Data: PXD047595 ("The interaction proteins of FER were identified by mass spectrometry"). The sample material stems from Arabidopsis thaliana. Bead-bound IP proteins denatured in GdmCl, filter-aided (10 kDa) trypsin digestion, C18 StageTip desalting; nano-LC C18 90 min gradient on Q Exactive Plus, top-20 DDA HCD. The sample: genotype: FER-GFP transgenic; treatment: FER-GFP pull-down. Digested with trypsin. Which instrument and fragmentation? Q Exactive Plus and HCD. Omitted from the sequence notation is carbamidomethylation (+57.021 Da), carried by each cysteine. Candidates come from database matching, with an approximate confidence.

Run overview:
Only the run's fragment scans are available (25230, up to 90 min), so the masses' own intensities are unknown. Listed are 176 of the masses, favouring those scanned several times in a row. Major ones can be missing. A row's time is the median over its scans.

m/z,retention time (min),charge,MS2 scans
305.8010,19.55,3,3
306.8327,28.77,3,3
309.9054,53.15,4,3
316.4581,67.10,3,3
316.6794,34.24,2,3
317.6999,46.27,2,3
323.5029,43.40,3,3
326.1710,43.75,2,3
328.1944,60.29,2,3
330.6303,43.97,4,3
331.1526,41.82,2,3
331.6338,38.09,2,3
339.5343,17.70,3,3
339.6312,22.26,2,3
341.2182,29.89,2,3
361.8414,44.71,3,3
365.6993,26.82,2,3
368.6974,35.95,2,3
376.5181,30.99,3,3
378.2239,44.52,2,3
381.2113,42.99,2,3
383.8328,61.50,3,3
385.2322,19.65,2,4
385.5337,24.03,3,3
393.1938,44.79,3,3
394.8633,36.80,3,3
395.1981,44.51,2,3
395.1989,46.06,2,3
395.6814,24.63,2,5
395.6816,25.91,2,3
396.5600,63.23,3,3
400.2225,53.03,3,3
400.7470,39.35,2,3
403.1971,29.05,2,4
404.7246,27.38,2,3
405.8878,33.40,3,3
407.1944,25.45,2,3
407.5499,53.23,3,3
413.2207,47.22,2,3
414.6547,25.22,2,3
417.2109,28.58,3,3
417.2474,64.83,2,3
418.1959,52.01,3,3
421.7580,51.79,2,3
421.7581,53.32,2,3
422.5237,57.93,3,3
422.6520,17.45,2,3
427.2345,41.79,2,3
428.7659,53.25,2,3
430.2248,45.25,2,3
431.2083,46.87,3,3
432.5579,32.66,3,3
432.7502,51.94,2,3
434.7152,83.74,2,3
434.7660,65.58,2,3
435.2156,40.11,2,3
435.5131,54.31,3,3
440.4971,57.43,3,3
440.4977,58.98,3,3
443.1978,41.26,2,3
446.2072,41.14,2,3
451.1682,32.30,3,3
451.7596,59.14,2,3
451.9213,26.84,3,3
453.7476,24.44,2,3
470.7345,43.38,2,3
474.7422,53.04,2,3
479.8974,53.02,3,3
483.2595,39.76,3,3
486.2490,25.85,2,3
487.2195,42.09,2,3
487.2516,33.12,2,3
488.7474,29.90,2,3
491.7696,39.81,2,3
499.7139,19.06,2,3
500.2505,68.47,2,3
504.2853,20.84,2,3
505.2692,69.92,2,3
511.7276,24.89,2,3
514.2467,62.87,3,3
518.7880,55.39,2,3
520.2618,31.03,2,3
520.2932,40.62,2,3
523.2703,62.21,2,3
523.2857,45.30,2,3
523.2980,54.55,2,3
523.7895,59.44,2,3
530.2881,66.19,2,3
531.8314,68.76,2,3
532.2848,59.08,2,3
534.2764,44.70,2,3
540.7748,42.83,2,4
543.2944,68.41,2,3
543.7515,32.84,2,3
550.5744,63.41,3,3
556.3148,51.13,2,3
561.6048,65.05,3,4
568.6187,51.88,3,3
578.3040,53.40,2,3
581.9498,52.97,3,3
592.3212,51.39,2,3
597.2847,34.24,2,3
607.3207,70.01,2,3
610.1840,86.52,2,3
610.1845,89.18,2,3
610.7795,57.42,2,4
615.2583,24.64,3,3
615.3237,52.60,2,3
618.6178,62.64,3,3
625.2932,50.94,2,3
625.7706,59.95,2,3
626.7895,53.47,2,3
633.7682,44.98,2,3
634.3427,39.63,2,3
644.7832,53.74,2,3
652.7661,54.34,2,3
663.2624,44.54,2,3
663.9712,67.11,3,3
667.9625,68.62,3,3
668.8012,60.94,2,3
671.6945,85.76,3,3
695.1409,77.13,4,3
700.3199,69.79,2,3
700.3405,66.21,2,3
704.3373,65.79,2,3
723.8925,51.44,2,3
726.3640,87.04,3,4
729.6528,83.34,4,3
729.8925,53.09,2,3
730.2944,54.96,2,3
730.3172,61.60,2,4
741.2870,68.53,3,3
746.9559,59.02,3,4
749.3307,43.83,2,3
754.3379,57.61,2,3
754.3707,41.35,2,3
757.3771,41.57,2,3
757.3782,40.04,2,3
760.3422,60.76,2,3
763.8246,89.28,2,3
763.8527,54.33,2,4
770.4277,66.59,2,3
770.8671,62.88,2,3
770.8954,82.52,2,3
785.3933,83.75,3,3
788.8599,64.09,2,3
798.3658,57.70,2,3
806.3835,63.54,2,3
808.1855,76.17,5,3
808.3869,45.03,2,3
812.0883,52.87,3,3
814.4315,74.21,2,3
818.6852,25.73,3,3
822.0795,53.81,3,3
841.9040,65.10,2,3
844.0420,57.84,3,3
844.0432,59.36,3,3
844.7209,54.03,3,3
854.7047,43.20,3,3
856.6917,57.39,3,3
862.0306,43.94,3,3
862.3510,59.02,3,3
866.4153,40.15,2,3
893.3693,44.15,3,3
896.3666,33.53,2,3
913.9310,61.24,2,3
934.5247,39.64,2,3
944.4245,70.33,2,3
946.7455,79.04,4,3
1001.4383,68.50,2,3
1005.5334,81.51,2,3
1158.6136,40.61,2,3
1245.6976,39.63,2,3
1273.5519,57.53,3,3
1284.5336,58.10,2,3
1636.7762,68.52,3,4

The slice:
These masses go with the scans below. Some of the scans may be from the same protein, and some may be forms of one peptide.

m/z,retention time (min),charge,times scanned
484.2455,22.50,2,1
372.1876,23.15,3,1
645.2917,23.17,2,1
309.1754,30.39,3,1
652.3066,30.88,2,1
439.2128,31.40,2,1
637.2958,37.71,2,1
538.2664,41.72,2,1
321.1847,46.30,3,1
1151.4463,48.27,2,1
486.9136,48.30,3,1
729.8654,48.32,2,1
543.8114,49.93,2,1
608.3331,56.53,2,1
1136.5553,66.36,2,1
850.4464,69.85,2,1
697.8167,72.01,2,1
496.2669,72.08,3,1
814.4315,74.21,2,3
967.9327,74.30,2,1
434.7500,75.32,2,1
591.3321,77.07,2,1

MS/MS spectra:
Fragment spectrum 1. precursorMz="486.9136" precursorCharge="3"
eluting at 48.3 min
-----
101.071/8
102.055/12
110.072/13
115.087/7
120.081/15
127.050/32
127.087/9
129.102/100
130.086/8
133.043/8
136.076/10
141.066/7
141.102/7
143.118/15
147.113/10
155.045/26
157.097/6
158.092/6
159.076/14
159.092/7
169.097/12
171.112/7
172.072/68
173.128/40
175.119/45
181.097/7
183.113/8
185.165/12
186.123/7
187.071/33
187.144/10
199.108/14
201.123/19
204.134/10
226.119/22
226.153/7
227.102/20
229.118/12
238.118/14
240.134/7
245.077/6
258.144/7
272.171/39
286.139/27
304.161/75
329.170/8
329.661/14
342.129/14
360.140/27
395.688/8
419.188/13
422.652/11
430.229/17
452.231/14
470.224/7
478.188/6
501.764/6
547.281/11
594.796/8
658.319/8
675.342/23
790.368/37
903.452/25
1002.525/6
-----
Putative peptide: GNVGEVLDQKDER
Confidence: fairly confident
Protein: ABC transporter E family member 2 (ABCE2, Q8LPJ4)
Interpreted peaks: 101.07 -> immonium Q, 102.06 -> immonium E, 155.05 -> b(2)-NH3, 158.09 -> y(1)-NH3, 172.07 -> b(2), 175.12 -> y(1), 286.14 -> internal VGE, 304.16 -> y(2), 329.17 -> y(5)-H2O++, 329.66 -> y(5)-NH3++, 395.69 -> y(6)++, 419.19 -> y(3), 452.23 -> y(7)++, 501.76 -> y(8)++, 547.28 -> y(4), 594.80 -> y(10)++, 658.32 -> y(5)-NH3, 675.34 -> y(5), 790.37 -> y(6), 903.45 -> y(7), 1002.53 -> y(8)

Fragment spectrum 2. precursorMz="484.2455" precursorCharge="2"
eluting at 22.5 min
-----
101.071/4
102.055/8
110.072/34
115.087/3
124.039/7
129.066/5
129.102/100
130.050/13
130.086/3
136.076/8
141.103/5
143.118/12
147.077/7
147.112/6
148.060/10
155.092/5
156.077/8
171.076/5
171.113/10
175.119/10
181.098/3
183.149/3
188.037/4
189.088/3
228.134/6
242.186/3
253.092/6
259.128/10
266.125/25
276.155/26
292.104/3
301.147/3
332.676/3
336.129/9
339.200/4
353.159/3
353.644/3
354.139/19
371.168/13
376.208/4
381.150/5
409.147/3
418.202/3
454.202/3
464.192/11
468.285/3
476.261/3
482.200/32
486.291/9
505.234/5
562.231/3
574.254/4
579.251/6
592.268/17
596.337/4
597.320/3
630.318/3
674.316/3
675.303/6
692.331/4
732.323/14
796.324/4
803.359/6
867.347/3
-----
Putative peptide: TDHQPIKE
Confidence: confident
Protein: Small ribosomal subunit protein uS2z (RPSaA, Q08682) (or a close relative)
Interpreted peaks: 101.07 -> immonium Q, 102.06 -> immonium E, 110.07 -> immonium H, 130.05 -> y(1)-H2O, 148.06 -> y(1), 189.09 -> a(2), 259.13 -> y(2)-NH3, 276.16 -> y(2), 336.13 -> b(3)-H2O, 339.20 -> internal QPI, 354.14 -> b(3), 376.21 -> y(6)++, 381.15 -> internal DHQ, 454.20 -> a(4), 464.19 -> b(4)-H2O, 468.29 -> y(4)-H2O, 476.26 -> internal HQPI, 482.20 -> b(4), 486.29 -> y(4), 562.23 -> b(5)-NH3, 579.25 -> b(5), 596.34 -> y(5)-H2O, 597.32 -> y(5)-NH3, 674.32 -> b(6)-H2O, 675.30 -> b(6)-NH3, 692.33 -> b(6)

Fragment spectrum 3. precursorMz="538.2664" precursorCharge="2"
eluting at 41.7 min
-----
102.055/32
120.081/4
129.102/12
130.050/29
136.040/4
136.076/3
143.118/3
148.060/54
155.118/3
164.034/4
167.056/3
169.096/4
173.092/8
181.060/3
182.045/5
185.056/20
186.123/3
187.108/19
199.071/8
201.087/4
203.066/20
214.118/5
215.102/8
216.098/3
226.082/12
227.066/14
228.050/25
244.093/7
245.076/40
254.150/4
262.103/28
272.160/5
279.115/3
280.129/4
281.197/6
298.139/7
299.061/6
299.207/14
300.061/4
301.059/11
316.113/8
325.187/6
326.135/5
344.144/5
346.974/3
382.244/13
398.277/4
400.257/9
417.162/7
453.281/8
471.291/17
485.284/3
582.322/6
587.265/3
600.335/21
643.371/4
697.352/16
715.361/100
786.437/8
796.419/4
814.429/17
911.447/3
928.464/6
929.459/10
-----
Putative peptide: KGLTAEDVNE
Confidence: confident
Protein: Glyceraldehyde-3-phosphate dehydrogenase GAPB, chloroplastic (GAPB, P25857)
Interpreted peaks: 102.06 -> immonium E, 130.05 -> y(1)-H2O, 148.06 -> y(1), 169.10 -> b(2)-NH3, 173.09 -> internal TA, 186.12 -> b(2), 187.11 -> internal DV-CO, 201.09 -> internal AE, 214.12 -> internal VN, 215.10 -> internal DV, 244.09 -> y(2)-H2O, 245.08 -> y(2)-NH3, 254.15 -> internal GLT-H2O, 262.10 -> y(2), 272.16 -> internal GLT, 281.20 -> b(3)-H2O, 299.21 -> b(3), 316.11 -> internal AED, 344.14 -> y(3)-NH3, 382.24 -> b(4)-H2O, 400.26 -> b(4), 417.16 -> internal TAED, 453.28 -> b(5)-H2O, 471.29 -> b(5), 582.32 -> b(6)-H2O, 600.34 -> b(6), 697.35 -> b(7)-H2O, 715.36 -> b(7), 786.44 -> a(8), 796.42 -> b(8)-H2O, 814.43 -> b(8), 911.45 -> b(9)-NH3, 928.46 -> b(9)

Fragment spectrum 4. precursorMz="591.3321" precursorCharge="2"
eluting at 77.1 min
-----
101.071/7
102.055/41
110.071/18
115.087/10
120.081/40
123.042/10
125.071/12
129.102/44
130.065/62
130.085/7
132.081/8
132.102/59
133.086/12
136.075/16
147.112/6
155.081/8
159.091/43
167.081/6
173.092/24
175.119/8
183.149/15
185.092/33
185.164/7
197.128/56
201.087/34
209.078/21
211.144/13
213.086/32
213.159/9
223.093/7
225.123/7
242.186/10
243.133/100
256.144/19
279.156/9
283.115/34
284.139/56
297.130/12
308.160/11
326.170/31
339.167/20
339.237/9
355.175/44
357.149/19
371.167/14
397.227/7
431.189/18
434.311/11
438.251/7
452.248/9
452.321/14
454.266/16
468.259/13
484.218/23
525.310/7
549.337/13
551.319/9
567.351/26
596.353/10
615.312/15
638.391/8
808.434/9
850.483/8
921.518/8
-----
Putative peptide: DPLKLPWAEL
Confidence: confident
Protein: Glyceraldehyde-3-phosphate dehydrogenase GAPB, chloroplastic (GAPB, P25857)
Interpreted peaks: 102.06 -> immonium E, 132.10 -> y(1), 159.09 -> immonium W, 185.09 -> a(2), 213.09 -> b(2), 243.13 -> y(2)-H2O, 308.16 -> b(3)-H2O, 326.17 -> b(3), 339.24 -> internal PLK, 355.18 -> internal PWA, 452.32 -> internal PLKL, 454.27 -> b(4), 468.26 -> internal LPWA, 484.22 -> internal PWAE, 525.31 -> y(9)-NH3++, 549.34 -> b(5)-H2O, 567.35 -> b(5), 615.31 -> y(5), 850.48 -> b(7), 921.52 -> b(8)

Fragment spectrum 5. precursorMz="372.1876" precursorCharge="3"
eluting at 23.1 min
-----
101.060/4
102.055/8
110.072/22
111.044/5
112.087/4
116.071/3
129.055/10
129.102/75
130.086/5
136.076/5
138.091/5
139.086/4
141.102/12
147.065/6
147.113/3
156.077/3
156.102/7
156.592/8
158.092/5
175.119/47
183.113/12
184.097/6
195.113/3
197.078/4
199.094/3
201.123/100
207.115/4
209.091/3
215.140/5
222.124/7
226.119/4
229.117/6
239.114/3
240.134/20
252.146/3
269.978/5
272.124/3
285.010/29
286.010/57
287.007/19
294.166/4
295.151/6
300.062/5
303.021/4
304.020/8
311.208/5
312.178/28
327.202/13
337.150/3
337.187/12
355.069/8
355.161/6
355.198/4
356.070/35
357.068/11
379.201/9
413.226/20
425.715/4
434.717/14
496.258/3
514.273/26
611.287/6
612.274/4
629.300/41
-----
Putative peptide: DLEKDTTHR
Confidence: confident
Protein: ABC transporter E family member 2 (ABCE2, Q8LPJ4)
Interpreted peaks: 102.06 -> immonium E, 110.07 -> immonium H, 112.09 -> immonium R-NH3, 156.59 -> y(2)++, 158.09 -> y(1)-NH3, 175.12 -> y(1), 201.12 -> a(2), 207.12 -> y(3)++, 229.12 -> b(2), 239.11 -> internal TH, 294.17 -> y(2)-H2O, 295.15 -> y(2)-NH3, 312.18 -> y(2), 379.20 -> y(6)++, 413.23 -> y(3), 434.72 -> y(7)-H2O++, 496.26 -> y(4)-H2O, 514.27 -> y(4), 611.29 -> y(5)-H2O, 612.27 -> y(5)-NH3, 629.30 -> y(5)

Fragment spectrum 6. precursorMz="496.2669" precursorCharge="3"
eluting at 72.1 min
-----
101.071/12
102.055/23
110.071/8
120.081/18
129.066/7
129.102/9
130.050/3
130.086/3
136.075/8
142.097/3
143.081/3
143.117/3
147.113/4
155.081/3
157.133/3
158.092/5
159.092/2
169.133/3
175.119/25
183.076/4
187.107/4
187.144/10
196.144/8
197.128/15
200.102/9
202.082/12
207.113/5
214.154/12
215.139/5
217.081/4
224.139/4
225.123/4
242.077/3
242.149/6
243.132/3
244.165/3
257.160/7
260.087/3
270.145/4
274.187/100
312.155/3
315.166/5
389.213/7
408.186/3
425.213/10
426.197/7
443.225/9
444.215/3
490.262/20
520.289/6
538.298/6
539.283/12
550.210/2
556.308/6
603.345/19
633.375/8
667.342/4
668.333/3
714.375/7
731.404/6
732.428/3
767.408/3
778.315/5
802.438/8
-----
Putative peptide: QISNLEAQITDVR
Confidence: confident
Protein: Keratin, type I cytoskeletal 9 (KRT9, P35527, Homo sapiens) (or a close relative), a common contaminant
Interpreted peaks: 101.07 -> a(1), 102.06 -> immonium E, 158.09 -> y(1)-NH3, 175.12 -> y(1), 187.14 -> internal IT-CO, 197.13 -> internal IT-H2O, 200.10 -> internal AQ, 202.08 -> internal SN, 214.15 -> a(2), 215.14 -> internal IT, 217.08 -> internal TD, 224.14 -> b(2)-H2O, 225.12 -> b(2)-NH3, 242.15 -> b(2), 243.13 -> internal LE, 257.16 -> y(2)-NH3, 274.19 -> y(2), 312.16 -> b(3)-NH3, 315.17 -> internal ISN, 389.21 -> y(3), 425.21 -> b(4)-H2O, 426.20 -> b(4)-NH3, 443.23 -> b(4), 490.26 -> y(4), 538.30 -> b(5)-H2O, 539.28 -> b(5)-NH3, 556.31 -> b(5), 603.35 -> y(5), 667.34 -> b(6)-H2O, 714.38 -> y(6)-NH3, 731.40 -> y(6), 802.44 -> y(7)

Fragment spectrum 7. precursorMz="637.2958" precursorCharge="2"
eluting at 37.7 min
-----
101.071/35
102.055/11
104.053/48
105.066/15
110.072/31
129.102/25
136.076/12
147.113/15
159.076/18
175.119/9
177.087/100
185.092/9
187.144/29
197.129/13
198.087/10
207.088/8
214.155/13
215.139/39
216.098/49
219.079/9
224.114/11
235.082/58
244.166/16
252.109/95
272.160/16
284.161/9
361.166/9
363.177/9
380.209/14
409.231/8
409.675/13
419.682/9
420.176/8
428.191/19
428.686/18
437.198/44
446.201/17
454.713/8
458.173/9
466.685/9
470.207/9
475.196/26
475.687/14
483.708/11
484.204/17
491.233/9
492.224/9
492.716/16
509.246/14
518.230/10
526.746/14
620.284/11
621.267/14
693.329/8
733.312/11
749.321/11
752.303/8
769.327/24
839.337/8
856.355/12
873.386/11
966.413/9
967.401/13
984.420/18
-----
Putative peptide: NHKEEMSQLTG
Confidence: confident
Protein: Keratin, type I cytoskeletal 9 (KRT9, P35527, Homo sapiens) (or a close relative), a common contaminant
Interpreted peaks: 101.07 -> immonium Q, 102.06 -> immonium E, 104.05 -> immonium M, 110.07 -> immonium H, 159.08 -> y(2)-H2O, 177.09 -> y(2), 187.14 -> internal LT-CO, 197.13 -> internal LT-H2O, 198.09 -> internal SQ-H2O, 215.14 -> internal LT, 216.10 -> internal SQ, 219.08 -> internal MS, 224.11 -> a(2), 235.08 -> b(2)-NH3, 252.11 -> b(2), 272.16 -> y(3)-H2O, 363.18 -> b(3)-NH3, 380.21 -> b(3), 419.68 -> b(7)-H2O++, 420.18 -> b(7)-NH3++, 428.69 -> b(7)++, 483.71 -> b(8)-H2O++, 484.20 -> b(8)-NH3++, 491.23 -> b(4)-H2O, 492.22 -> b(4)-NH3, 492.72 -> b(8)++, 509.25 -> b(4), 518.23 -> internal KEEM, 620.28 -> b(5)-H2O, 621.27 -> b(5)-NH3, 752.30 -> b(6)-NH3, 769.33 -> b(6), 839.34 -> b(7)-NH3, 856.36 -> b(7), 966.41 -> b(8)-H2O, 967.40 -> b(8)-NH3, 984.42 -> b(8)

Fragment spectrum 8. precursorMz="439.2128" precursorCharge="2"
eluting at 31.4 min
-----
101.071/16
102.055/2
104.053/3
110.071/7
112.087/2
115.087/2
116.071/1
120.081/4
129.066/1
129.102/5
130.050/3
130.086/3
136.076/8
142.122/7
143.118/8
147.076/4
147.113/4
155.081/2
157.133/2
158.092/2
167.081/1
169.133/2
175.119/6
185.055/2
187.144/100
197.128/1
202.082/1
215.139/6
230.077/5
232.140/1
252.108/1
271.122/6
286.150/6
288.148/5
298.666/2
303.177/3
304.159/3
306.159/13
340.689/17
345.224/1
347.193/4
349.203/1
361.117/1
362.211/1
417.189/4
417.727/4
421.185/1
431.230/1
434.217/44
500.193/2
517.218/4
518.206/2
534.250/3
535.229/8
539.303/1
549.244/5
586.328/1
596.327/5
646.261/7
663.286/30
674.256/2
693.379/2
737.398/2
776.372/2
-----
Putative peptide: TLNDMRQ
Confidence: confident
Protein: Keratin, type I cytoskeletal 9 (KRT9, P35527, Homo sapiens) (or a close relative), a common contaminant
Interpreted peaks: 101.07 -> immonium Q, 104.05 -> immonium M, 112.09 -> immonium R-NH3, 129.07 -> y(1)-H2O, 130.05 -> y(1)-NH3, 147.08 -> y(1), 187.14 -> a(2), 197.13 -> b(2)-H2O, 202.08 -> internal ND-CO, 215.14 -> b(2), 230.08 -> internal ND, 286.15 -> y(2)-NH3, 288.15 -> internal MR, 303.18 -> y(2), 361.12 -> internal NDM, 417.19 -> y(3)-NH3, 434.22 -> y(3), 517.22 -> internal NDMR, 549.24 -> y(4), 646.26 -> y(5)-NH3, 663.29 -> y(5), 776.37 -> y(6)

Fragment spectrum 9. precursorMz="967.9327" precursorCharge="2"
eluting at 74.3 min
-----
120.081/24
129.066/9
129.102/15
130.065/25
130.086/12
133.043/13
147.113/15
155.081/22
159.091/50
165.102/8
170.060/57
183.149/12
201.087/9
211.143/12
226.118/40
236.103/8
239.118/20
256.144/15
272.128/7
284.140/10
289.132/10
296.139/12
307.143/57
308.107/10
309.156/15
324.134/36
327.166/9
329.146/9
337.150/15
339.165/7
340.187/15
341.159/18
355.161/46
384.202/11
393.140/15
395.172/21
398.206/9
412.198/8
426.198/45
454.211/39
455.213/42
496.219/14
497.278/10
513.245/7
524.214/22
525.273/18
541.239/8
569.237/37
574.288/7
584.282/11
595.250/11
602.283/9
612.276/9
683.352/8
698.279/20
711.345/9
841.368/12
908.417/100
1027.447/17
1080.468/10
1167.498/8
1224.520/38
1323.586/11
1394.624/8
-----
Putative peptide: WPGAEAVGSGDPLEDFCK
Confidence: confident
Protein: Glyceraldehyde-3-phosphate dehydrogenase GAPB, chloroplastic (GAPB, P25857)
Interpreted peaks: 120.08 -> immonium F, 129.07 -> internal GA, 129.10 -> y(1)-H2O, 130.09 -> y(1)-NH3, 133.04 -> immonium C(cam), 147.11 -> y(1), 155.08 -> internal PG, 159.09 -> immonium W, 183.15 -> internal PL-CO, 201.09 -> internal AE, 211.14 -> internal PL, 226.12 -> internal PGA, 256.14 -> a(2), 284.14 -> b(2), 289.13 -> y(2)-H2O, 307.14 -> y(2), 308.11 -> internal FC, 329.15 -> internal GAEA, 340.19 -> internal PLE, 341.16 -> b(3), 355.16 -> internal PGAE, 384.20 -> a(4), 412.20 -> b(4), 426.20 -> internal PGAEA, 454.21 -> y(3), 455.21 -> internal DPLE, 513.25 -> a(5), 541.24 -> b(5), 569.24 -> y(4), 584.28 -> a(6), 602.28 -> internal PLEDF, 612.28 -> b(6), 683.35 -> a(7), 698.28 -> y(5), 711.35 -> b(7), 908.42 -> y(7), 1027.45 -> b(11), 1080.47 -> y(9), 1167.50 -> y(10), 1224.52 -> y(11), 1323.59 -> y(12), 1394.62 -> y(13)

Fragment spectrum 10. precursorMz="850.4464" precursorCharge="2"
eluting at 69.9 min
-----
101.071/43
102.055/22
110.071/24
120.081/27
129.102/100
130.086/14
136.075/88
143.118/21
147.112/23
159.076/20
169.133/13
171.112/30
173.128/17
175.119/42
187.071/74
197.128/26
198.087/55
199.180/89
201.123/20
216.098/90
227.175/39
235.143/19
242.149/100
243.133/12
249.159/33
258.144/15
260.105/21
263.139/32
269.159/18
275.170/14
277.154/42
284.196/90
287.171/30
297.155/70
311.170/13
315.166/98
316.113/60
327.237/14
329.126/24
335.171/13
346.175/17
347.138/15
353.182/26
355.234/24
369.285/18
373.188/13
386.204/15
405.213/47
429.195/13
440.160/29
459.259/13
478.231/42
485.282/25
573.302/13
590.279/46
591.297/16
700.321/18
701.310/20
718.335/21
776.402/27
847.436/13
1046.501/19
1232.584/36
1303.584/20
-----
Putative peptide: LIGLAGETNIQGEEQK
Confidence: confident
Protein: Fructose-1,6-bisphosphatase, cytosolic (CYFBP, Q9MA79)
Interpreted peaks: 101.07 -> immonium Q, 102.06 -> immonium E, 129.10 -> y(1)-H2O, 130.09 -> y(1)-NH3, 147.11 -> y(1), 199.18 -> a(2), 227.18 -> b(2), 242.15 -> internal GLA, 258.14 -> y(2)-NH3, 275.17 -> y(2), 284.20 -> b(3), 316.11 -> internal GEE, 355.23 -> internal IGLA, 386.20 -> y(3)-H2O, 590.28 -> y(5), 700.32 -> y(6)-H2O, 701.31 -> y(6)-NH3, 718.34 -> y(6), 1046.50 -> y(9), 1232.58 -> y(11)

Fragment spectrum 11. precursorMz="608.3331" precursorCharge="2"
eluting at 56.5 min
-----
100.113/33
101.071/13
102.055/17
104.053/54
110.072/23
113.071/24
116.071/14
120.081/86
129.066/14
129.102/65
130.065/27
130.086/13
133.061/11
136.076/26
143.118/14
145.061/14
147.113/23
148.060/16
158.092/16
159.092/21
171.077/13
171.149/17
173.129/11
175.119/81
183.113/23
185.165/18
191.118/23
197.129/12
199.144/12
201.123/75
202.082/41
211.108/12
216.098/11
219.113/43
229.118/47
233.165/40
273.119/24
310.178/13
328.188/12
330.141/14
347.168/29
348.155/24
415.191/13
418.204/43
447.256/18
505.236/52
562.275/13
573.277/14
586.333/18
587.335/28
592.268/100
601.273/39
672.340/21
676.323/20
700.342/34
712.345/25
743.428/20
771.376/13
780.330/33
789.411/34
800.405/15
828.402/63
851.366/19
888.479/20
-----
Putative peptide: EVVVLNDSGGVK
Confidence: confident
Protein: Glyceraldehyde-3-phosphate dehydrogenase GAPB, chloroplastic (GAPB, P25857)
Interpreted peaks: 102.06 -> a(1), 129.10 -> y(1)-H2O, 130.09 -> y(1)-NH3, 147.11 -> y(1), 201.12 -> a(2), 211.11 -> b(2)-H2O, 229.12 -> b(2), 310.18 -> b(3)-H2O, 328.19 -> b(3), 447.26 -> y(5), 676.32 -> y(7), 789.41 -> y(8), 888.48 -> y(9)

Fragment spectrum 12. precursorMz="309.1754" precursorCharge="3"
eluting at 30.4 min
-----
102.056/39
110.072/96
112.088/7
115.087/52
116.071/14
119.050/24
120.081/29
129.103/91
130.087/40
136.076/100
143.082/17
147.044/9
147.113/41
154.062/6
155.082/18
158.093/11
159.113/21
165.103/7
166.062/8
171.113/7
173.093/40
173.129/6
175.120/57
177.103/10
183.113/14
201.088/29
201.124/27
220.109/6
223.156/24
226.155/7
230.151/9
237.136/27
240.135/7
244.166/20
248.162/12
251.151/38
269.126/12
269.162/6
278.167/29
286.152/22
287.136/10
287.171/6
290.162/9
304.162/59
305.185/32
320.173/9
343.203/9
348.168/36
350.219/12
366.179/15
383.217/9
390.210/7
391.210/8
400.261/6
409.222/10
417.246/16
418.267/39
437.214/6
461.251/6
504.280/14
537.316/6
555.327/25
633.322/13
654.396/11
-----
Putative peptide: AAEVHLGTK
Confidence: confident
Protein: Small ribosomal subunit protein uS2z (RPSaA, Q08682)
Interpreted peaks: 102.06 -> immonium E, 110.07 -> immonium H, 115.09 -> a(2), 116.07 -> y(2)-NH3++, 129.10 -> y(1)-H2O, 130.09 -> y(1)-NH3, 143.08 -> b(2), 147.11 -> y(1), 201.12 -> y(4)-NH3++, 230.15 -> y(2)-H2O, 248.16 -> y(2), 269.16 -> y(5)-H2O++, 278.17 -> y(5)++, 287.17 -> y(3)-H2O, 305.19 -> y(3), 348.17 -> internal EVH-H2O, 350.22 -> internal VHL, 366.18 -> internal EVH, 383.22 -> y(7)-H2O++, 390.21 -> b(8)++, 400.26 -> y(4)-H2O, 409.22 -> internal HLGT, 418.27 -> y(4), 437.21 -> internal AEVH, 537.32 -> y(5)-H2O, 555.33 -> y(5), 654.40 -> y(6)

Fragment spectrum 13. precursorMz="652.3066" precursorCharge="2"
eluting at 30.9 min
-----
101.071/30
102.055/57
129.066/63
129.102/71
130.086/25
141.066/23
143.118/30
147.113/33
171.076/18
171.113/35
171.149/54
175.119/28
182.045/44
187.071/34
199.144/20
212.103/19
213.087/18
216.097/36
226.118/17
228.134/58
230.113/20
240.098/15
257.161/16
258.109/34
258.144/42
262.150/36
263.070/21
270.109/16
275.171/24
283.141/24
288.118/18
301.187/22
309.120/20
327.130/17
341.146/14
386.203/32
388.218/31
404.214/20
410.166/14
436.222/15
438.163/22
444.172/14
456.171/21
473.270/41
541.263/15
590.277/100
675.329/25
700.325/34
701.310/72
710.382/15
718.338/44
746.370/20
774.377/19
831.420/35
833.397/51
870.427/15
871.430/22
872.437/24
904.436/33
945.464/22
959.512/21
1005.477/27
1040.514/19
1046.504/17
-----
Relative to scan 10, the neutral mass is about 396.28 Da lighter. The peaks in common include scan 10's y(1), y(2), y(5), y(6) and y(9).
Putative peptide: AGETNIQGEEQK
Confidence: confident
Protein: Fructose-1,6-bisphosphatase, cytosolic (CYFBP, Q9MA79)
Interpreted peaks: 101.07 -> a(2), 102.06 -> immonium E, 129.07 -> b(2), 129.10 -> y(1)-H2O, 130.09 -> y(1)-NH3, 147.11 -> y(1), 230.11 -> a(3), 240.10 -> b(3)-H2O, 257.16 -> y(2)-H2O, 258.11 -> b(3), 258.14 -> y(2)-NH3, 270.11 -> internal GET-H2O, 275.17 -> y(2), 288.12 -> internal GET, 341.15 -> b(4)-H2O, 386.20 -> y(3)-H2O, 404.21 -> y(3), 444.17 -> internal QGEE, 456.17 -> b(5)-NH3, 590.28 -> y(5), 700.33 -> y(6)-H2O, 701.31 -> y(6)-NH3, 718.34 -> y(6), 831.42 -> y(7), 945.46 -> y(8), 1046.50 -> y(9)

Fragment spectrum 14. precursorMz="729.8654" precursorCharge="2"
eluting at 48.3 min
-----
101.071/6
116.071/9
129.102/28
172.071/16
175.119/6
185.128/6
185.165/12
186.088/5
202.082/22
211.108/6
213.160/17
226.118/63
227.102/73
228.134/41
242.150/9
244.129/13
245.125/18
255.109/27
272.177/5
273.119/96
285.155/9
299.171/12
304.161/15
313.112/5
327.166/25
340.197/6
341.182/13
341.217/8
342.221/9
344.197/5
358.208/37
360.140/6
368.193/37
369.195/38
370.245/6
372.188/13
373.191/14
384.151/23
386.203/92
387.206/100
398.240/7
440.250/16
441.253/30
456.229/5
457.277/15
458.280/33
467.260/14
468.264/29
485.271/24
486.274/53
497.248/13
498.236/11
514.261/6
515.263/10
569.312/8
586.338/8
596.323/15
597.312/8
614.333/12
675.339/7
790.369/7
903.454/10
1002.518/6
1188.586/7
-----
The same neutral mass as scan 1, at another charge and at about the same time. Shared peaks include scan 1's b(2), y(1), y(2), y(5), y(6), y(7) and y(8).
Putative peptide: GNVGEVLDQKDER
Confidence: fairly confident
Protein: ABC transporter E family member 2 (ABCE2, Q8LPJ4)
Interpreted peaks: 101.07 -> immonium Q, 172.07 -> b(2), 175.12 -> y(1), 304.16 -> y(2), 675.34 -> y(5), 790.37 -> y(6), 903.45 -> y(7), 1002.52 -> y(8), 1188.59 -> y(10)

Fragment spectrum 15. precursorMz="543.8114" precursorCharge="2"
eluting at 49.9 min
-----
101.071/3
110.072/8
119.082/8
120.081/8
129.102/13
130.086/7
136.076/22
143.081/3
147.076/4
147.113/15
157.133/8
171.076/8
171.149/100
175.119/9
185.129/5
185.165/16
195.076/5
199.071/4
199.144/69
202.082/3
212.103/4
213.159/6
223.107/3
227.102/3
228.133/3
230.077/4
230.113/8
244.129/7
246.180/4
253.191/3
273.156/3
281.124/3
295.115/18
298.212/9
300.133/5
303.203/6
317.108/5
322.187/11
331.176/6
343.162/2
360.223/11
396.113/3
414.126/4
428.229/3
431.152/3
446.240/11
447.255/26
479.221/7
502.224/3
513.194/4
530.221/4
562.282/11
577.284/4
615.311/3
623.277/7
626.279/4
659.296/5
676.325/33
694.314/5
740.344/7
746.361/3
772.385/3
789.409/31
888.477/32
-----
Compared with scan 11, the neutral mass is about 129.04 Da lighter. Shared peaks include scan 11's y(1), y(5), y(7), y(8) and y(9). Moved by the same mass: scan 11's b(3) to 199.14 (b(2) here).
Putative peptide: VVVLNDSGGVK
Confidence: confident
Protein: Glyceraldehyde-3-phosphate dehydrogenase GAPB, chloroplastic (GAPB, P25857)
Interpreted peaks: 129.10 -> y(1)-H2O, 130.09 -> y(1)-NH3, 147.11 -> y(1), 171.15 -> a(2), 185.17 -> internal VL-CO, 199.14 -> b(2), 202.08 -> internal SGG, 213.16 -> internal VL, 228.13 -> internal LN, 230.08 -> internal ND, 246.18 -> y(2), 298.21 -> b(3), 303.20 -> y(3), 317.11 -> internal NDS, 343.16 -> internal LND, 360.22 -> y(4), 447.26 -> y(5), 562.28 -> y(6), 659.30 -> y(7)-NH3, 676.33 -> y(7), 772.39 -> y(8)-NH3, 789.41 -> y(8), 888.48 -> y(9)

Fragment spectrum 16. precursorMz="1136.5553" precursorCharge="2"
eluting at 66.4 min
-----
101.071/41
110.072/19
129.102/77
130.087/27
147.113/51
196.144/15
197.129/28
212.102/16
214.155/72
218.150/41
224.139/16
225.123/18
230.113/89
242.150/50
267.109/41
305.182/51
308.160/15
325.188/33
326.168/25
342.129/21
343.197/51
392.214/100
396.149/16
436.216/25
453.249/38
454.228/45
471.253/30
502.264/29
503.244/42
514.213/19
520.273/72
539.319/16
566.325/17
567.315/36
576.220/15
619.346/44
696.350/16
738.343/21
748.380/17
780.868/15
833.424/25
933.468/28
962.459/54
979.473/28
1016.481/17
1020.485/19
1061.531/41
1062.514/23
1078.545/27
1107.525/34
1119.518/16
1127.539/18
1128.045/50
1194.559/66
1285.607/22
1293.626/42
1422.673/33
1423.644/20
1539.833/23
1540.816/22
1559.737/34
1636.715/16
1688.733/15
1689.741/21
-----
Putative peptide: QITQIEHEVSSSGQEVQSSAK
Confidence: confident
Protein: Keratin, type I cytoskeletal 9 (KRT9, P35527, Homo sapiens) (or a close relative), a common contaminant
Interpreted peaks: 101.07 -> a(1), 110.07 -> immonium H, 129.10 -> y(1)-H2O, 130.09 -> y(1)-NH3, 147.11 -> y(1), 212.10 -> internal TQ-H2O, 214.16 -> a(2), 218.15 -> y(2), 224.14 -> b(2)-H2O, 225.12 -> b(2)-NH3, 230.11 -> internal TQ, 242.15 -> b(2), 267.11 -> internal EH, 305.18 -> y(3), 325.19 -> b(3)-H2O, 326.17 -> b(3)-NH3, 343.20 -> b(3), 392.21 -> y(4), 396.15 -> internal EHE, 453.25 -> b(4)-H2O, 454.23 -> b(4)-NH3, 471.25 -> b(4), 502.26 -> y(5)-H2O, 503.24 -> y(5)-NH3, 520.27 -> y(5), 566.33 -> b(5)-H2O, 567.32 -> b(5)-NH3, 619.35 -> y(6), 696.35 -> b(6)-NH3, 748.38 -> y(7), 833.42 -> b(7)-NH3, 933.47 -> y(9), 962.46 -> b(8)-NH3, 979.47 -> b(8), 1020.49 -> y(10), 1061.53 -> b(9)-NH3, 1078.55 -> b(9), 1107.53 -> y(11), 1127.54 -> p-H2O++, 1128.05 -> p-NH3++, 1194.56 -> y(12), 1293.63 -> y(13), 1422.67 -> y(14), 1559.74 -> y(15)

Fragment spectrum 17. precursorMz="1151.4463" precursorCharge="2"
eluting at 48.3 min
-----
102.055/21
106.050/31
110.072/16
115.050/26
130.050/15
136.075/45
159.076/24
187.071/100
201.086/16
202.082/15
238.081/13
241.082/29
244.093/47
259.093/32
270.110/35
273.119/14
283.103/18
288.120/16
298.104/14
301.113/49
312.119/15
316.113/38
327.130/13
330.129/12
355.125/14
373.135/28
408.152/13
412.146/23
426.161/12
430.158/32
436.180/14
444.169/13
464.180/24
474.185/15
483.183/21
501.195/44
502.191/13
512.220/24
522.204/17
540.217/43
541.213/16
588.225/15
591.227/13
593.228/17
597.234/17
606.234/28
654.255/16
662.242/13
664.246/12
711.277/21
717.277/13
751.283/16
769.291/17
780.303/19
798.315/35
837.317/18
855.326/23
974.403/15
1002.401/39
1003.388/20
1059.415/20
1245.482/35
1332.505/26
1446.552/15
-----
Putative peptide: GGSGGSHGGGSGFGGESGGSYGGGEEAS
Confidence: confident
Protein: Keratin, type I cytoskeletal 9 (KRT9, P35527, Homo sapiens) (or a close relative), a common contaminant
Interpreted peaks: 102.06 -> immonium E, 106.05 -> y(1), 110.07 -> immonium H, 115.05 -> b(2), 136.08 -> immonium Y, 159.08 -> y(2)-H2O, 187.07 -> internal GE, 201.09 -> internal EA, 202.08 -> b(3), 241.08 -> internal EE-H2O, 244.09 -> internal GGE, 259.09 -> internal EE, 288.12 -> y(3)-H2O, 298.10 -> internal GEE-H2O, 301.11 -> internal GGGE, 312.12 -> internal EEA-H2O, 316.11 -> internal GEE, 330.13 -> internal EEA, 373.14 -> internal GGEE, 474.19 -> y(5)-H2O, 512.22 -> a(7), 522.20 -> b(7)-H2O, 540.22 -> b(7), 588.23 -> y(7)-H2O, 597.23 -> b(8), 606.23 -> y(7), 654.26 -> b(9), 711.28 -> b(10), 751.28 -> y(8)-H2O, 769.29 -> y(8), 780.30 -> b(11)-H2O, 798.32 -> b(11), 837.32 -> b(12)-H2O, 855.33 -> b(12), 974.40 -> a(13), 1002.40 -> b(13), 1059.42 -> b(14), 1245.48 -> b(16), 1332.51 -> b(17), 1446.55 -> b(19)

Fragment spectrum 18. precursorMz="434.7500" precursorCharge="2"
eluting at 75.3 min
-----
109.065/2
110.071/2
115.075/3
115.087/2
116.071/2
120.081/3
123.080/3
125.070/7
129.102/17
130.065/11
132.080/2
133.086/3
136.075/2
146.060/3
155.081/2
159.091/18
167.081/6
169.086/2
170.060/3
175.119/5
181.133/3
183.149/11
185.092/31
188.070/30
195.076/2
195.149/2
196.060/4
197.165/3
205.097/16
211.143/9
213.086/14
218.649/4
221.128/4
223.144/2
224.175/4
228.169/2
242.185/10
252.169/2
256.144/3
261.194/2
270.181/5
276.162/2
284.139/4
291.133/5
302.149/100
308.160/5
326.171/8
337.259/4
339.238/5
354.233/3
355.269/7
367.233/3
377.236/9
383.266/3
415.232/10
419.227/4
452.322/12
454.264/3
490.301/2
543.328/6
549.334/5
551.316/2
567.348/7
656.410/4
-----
Against scan 4, the neutral mass is about 313.16 Da lighter. Recurring here: scan 4's b(2), b(3), b(4) and b(5). Moved by the same mass: scan 4's y(5) to 302.15 (y(2) here).
Putative peptide: DPLKLPW
Confidence: confident
Protein: Glyceraldehyde-3-phosphate dehydrogenase GAPB, chloroplastic (GAPB, P25857)
Interpreted peaks: 159.09 -> immonium W, 183.15 -> internal PL-CO, 185.09 -> a(2), 195.08 -> b(2)-H2O, 205.10 -> y(1), 211.14 -> internal PL, 213.09 -> b(2), 242.19 -> internal LK, 284.14 -> y(2)-H2O, 302.15 -> y(2), 308.16 -> b(3)-H2O, 326.17 -> b(3), 339.24 -> internal PLK, 355.27 -> internal LKL, 377.24 -> y(6)++, 415.23 -> y(3), 452.32 -> internal PLKL, 454.26 -> b(4), 543.33 -> y(4), 549.33 -> b(5)-H2O, 567.35 -> b(5), 656.41 -> y(5)

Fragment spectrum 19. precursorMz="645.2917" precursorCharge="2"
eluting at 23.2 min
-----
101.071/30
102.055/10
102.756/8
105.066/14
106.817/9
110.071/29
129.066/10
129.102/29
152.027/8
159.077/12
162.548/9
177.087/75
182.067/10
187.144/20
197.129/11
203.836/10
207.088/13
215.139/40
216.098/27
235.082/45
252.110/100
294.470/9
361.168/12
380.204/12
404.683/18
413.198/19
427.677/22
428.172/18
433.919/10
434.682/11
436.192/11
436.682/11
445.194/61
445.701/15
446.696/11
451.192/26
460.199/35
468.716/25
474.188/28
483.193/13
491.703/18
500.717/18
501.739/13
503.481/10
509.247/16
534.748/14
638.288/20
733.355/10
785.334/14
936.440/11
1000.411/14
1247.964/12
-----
Against scan 7, this peptide measures about 15.99 Da heavier. Shared peaks include that scan's b(2), b(3), b(4) and y(2). Shifted by that mass, divided by the ion's charge: that scan's b(6) to 785.33, b(7)++ to 436.68, b(8) to 1000.41, b(8)++ to 500.72.
Putative peptide: NHKEEM[+15.9949]SQLTG
Confidence: confident
Protein: Keratin, type I cytoskeletal 9 (KRT9, P35527, Homo sapiens) (or a close relative), a common contaminant
Interpreted peaks: 101.07 -> immonium Q, 102.06 -> immonium E, 110.07 -> immonium H, 159.08 -> y(2)-H2O, 177.09 -> y(2), 187.14 -> internal LT-CO, 197.13 -> internal LT-H2O, 215.14 -> internal LT, 216.10 -> internal SQ, 235.08 -> b(2)-NH3, 252.11 -> b(2), 380.20 -> b(3), 427.68 -> b(7)-H2O++, 428.17 -> b(7)-NH3++, 436.68 -> b(7)++, 491.70 -> b(8)-H2O++, 500.72 -> b(8)++, 509.25 -> b(4), 638.29 -> b(5), 785.33 -> b(6), 1000.41 -> b(8)

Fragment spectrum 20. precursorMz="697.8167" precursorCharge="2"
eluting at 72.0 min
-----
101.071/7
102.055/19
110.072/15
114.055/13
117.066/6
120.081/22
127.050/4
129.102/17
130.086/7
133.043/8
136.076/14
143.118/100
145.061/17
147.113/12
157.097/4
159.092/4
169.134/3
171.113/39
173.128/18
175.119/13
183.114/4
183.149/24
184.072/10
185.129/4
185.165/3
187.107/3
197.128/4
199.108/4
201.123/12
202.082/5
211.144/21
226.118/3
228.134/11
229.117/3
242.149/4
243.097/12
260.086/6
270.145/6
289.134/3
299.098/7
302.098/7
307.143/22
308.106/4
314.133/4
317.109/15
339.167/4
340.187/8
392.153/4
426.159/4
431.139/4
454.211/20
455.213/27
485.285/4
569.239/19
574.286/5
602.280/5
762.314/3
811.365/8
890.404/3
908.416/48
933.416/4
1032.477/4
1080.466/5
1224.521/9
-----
Relative to scan 9, the neutral mass is about 540.23 Da lighter. Shared peaks include that scan's y(1), y(2), y(3), y(4), y(7), y(9) and y(11). Shifted by that mass: that scan's b(7) to 171.11 (b(2) here).
Putative peptide: AVGSGDPLEDFCK
Confidence: confident
Protein: Glyceraldehyde-3-phosphate dehydrogenase GAPB, chloroplastic (GAPB, P25857)
Interpreted peaks: 102.06 -> immonium E, 117.07 -> internal GS-CO, 120.08 -> immonium F, 127.05 -> internal GS-H2O, 129.10 -> y(1)-H2O, 130.09 -> y(1)-NH3, 133.04 -> immonium C(cam), 143.12 -> a(2), 145.06 -> internal GS, 147.11 -> y(1), 157.10 -> internal VG, 171.11 -> b(2), 183.15 -> internal PL-CO, 184.07 -> internal GSG-H2O, 202.08 -> internal GSG, 211.14 -> internal PL, 228.13 -> b(3), 260.09 -> internal SGD, 289.13 -> y(2)-H2O, 307.14 -> y(2), 308.11 -> internal FC, 317.11 -> internal GSGD, 340.19 -> internal PLE, 454.21 -> y(3), 455.21 -> internal DPLE, 569.24 -> y(4), 602.28 -> internal PLEDF, 762.31 -> internal PLEDFC, 811.37 -> y(6), 890.40 -> y(7)-H2O, 908.42 -> y(7), 1080.47 -> y(9), 1224.52 -> y(11)

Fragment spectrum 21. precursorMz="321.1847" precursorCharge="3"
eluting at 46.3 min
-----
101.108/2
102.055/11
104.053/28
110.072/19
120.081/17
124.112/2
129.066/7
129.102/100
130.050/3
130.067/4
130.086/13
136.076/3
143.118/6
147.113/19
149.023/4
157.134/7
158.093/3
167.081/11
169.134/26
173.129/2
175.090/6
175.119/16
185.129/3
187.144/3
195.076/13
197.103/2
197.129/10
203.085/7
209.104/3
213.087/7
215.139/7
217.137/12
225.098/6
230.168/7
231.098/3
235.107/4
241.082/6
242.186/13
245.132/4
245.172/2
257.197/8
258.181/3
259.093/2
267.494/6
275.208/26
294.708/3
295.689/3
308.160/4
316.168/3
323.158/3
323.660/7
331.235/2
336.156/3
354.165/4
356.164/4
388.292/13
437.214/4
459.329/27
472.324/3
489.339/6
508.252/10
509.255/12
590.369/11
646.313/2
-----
Putative peptide: EELMALKK
Confidence: confident
Protein: Keratin, type I cytoskeletal 9 (KRT9, P35527, Homo sapiens) (or a close relative), a common contaminant
Interpreted peaks: 101.11 -> immonium K, 102.06 -> a(1), 104.05 -> immonium M, 129.10 -> y(1)-H2O, 130.09 -> y(1)-NH3, 147.11 -> y(1), 230.17 -> y(4)++, 231.10 -> a(2), 241.08 -> b(2)-H2O, 257.20 -> y(2)-H2O, 258.18 -> y(2)-NH3, 259.09 -> b(2), 275.21 -> y(2), 295.69 -> y(5)++, 316.17 -> internal LMA, 354.17 -> b(3)-H2O, 388.29 -> y(3), 459.33 -> y(4), 590.37 -> y(5)

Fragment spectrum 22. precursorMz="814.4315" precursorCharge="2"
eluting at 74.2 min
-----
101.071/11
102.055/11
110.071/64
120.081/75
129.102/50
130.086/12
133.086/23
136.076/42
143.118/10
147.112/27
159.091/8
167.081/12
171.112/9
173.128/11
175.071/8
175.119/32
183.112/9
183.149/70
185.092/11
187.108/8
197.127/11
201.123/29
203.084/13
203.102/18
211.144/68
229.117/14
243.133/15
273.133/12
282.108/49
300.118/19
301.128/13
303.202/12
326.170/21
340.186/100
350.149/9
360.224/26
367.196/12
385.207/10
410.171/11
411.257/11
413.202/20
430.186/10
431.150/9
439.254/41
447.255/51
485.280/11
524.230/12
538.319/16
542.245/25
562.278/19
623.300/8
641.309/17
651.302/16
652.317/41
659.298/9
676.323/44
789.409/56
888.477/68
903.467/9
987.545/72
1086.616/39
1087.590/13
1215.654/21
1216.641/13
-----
Against scan 11, the neutral mass is about 412.20 Da heavier. The peaks in common include scan 11's y(1), y(5), y(7), y(8) and y(9). Shifted by that mass: scan 11's b(2) to 641.31 (b(6) here).
Putative peptide: DSPLEVVVLNDSGGVK
Confidence: confident
Protein: Glyceraldehyde-3-phosphate dehydrogenase GAPB, chloroplastic (GAPB, P25857)
Interpreted peaks: 102.06 -> immonium E, 129.10 -> y(1)-H2O, 130.09 -> y(1)-NH3, 147.11 -> y(1), 175.07 -> a(2), 282.11 -> b(3)-H2O, 300.12 -> b(3), 303.20 -> y(3), 340.19 -> internal PLE, 360.22 -> y(4), 385.21 -> a(4), 413.20 -> b(4), 439.25 -> internal PLEV, 447.26 -> y(5), 524.23 -> b(5)-H2O, 538.32 -> internal PLEVV, 542.25 -> b(5), 562.28 -> y(6), 623.30 -> b(6)-H2O, 641.31 -> b(6), 659.30 -> y(7)-NH3, 676.32 -> y(7), 789.41 -> y(8), 888.48 -> y(9), 987.55 -> y(10), 1086.62 -> y(11), 1215.65 -> y(12)

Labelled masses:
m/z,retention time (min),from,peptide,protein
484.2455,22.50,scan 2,TDHQPIKE,RPSaA (or a close relative)
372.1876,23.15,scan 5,DLEKDTTHR,ABCE2
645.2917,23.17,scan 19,NHKEEM[+15.9949]SQLTG,"KRT9 of Homo sapiens (or a close relative), a contaminant"
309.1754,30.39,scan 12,AAEVHLGTK,RPSaA
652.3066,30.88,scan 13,AGETNIQGEEQK,CYFBP
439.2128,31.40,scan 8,TLNDMRQ,"KRT9 of Homo sapiens (or a close relative), a contaminant"
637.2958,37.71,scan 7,NHKEEMSQLTG,"KRT9 of Homo sapiens (or a close relative), a contaminant"
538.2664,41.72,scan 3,KGLTAEDVNE,GAPB
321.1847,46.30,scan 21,EELMALKK,"KRT9 of Homo sapiens (or a close relative), a contaminant"
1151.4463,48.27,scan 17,GGSGGSHGGGSGFGGESGGSYGGGEEAS,"KRT9 of Homo sapiens (or a close relative), a contaminant"
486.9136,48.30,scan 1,GNVGEVLDQKDER,ABCE2
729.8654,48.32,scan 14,GNVGEVLDQKDER,ABCE2
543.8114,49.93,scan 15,VVVLNDSGGVK,GAPB
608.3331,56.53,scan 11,EVVVLNDSGGVK,GAPB
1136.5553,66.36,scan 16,QITQIEHEVSSSGQEVQSSAK,"KRT9 of Homo sapiens (or a close relative), a contaminant"
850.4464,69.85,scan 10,LIGLAGETNIQGEEQK,CYFBP
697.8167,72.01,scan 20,AVGSGDPLEDFCK,GAPB
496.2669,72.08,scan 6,QISNLEAQITDVR,"KRT9 of Homo sapiens (or a close relative), a contaminant"
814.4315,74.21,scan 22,DSPLEVVVLNDSGGVK,GAPB
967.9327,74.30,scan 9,WPGAEAVGSGDPLEDFCK,GAPB
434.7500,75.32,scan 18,DPLKLPW,GAPB
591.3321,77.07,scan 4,DPLKLPWAEL,GAPB

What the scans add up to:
- Scans 1, 5 and 14: 2 peptides of ABC transporter E family member 2 (ABCE2, Q8LPJ4). These scans cover residues 78-86 and 182-194 of its 605 residues.
- Scans 2 and 12: 2 peptides of Small ribosomal subunit protein uS2z (RPSaA, Q08682). These scans cover residues 24-32 and 133-140 of its 298 residues. 1 of the peptides could also come from a close relative.
- Scans 3, 4, 9, 11, 15, 18, 20 and 22: 8 peptides of Glyceraldehyde-3-phosphate dehydrogenase GAPB, chloroplastic (GAPB, P25857). These scans cover residues 105-120, 161-170, 334-343 and 418-435 of its 447 residues.
- Scans 6, 7, 8, 16, 17, 19 and 21: 6 peptides of Keratin, type I cytoskeletal 9 (KRT9, P35527, Homo sapiens), a common contaminant. These scans cover residues 283-301, 322-328, 348-368, 415-427 and 580-607 of its 623 residues.
- Scans 10 and 13: 2 peptides of Fructose-1,6-bisphosphatase, cytosolic (CYFBP, Q9MA79). These scans cover residues 59-74 of its 341 residues.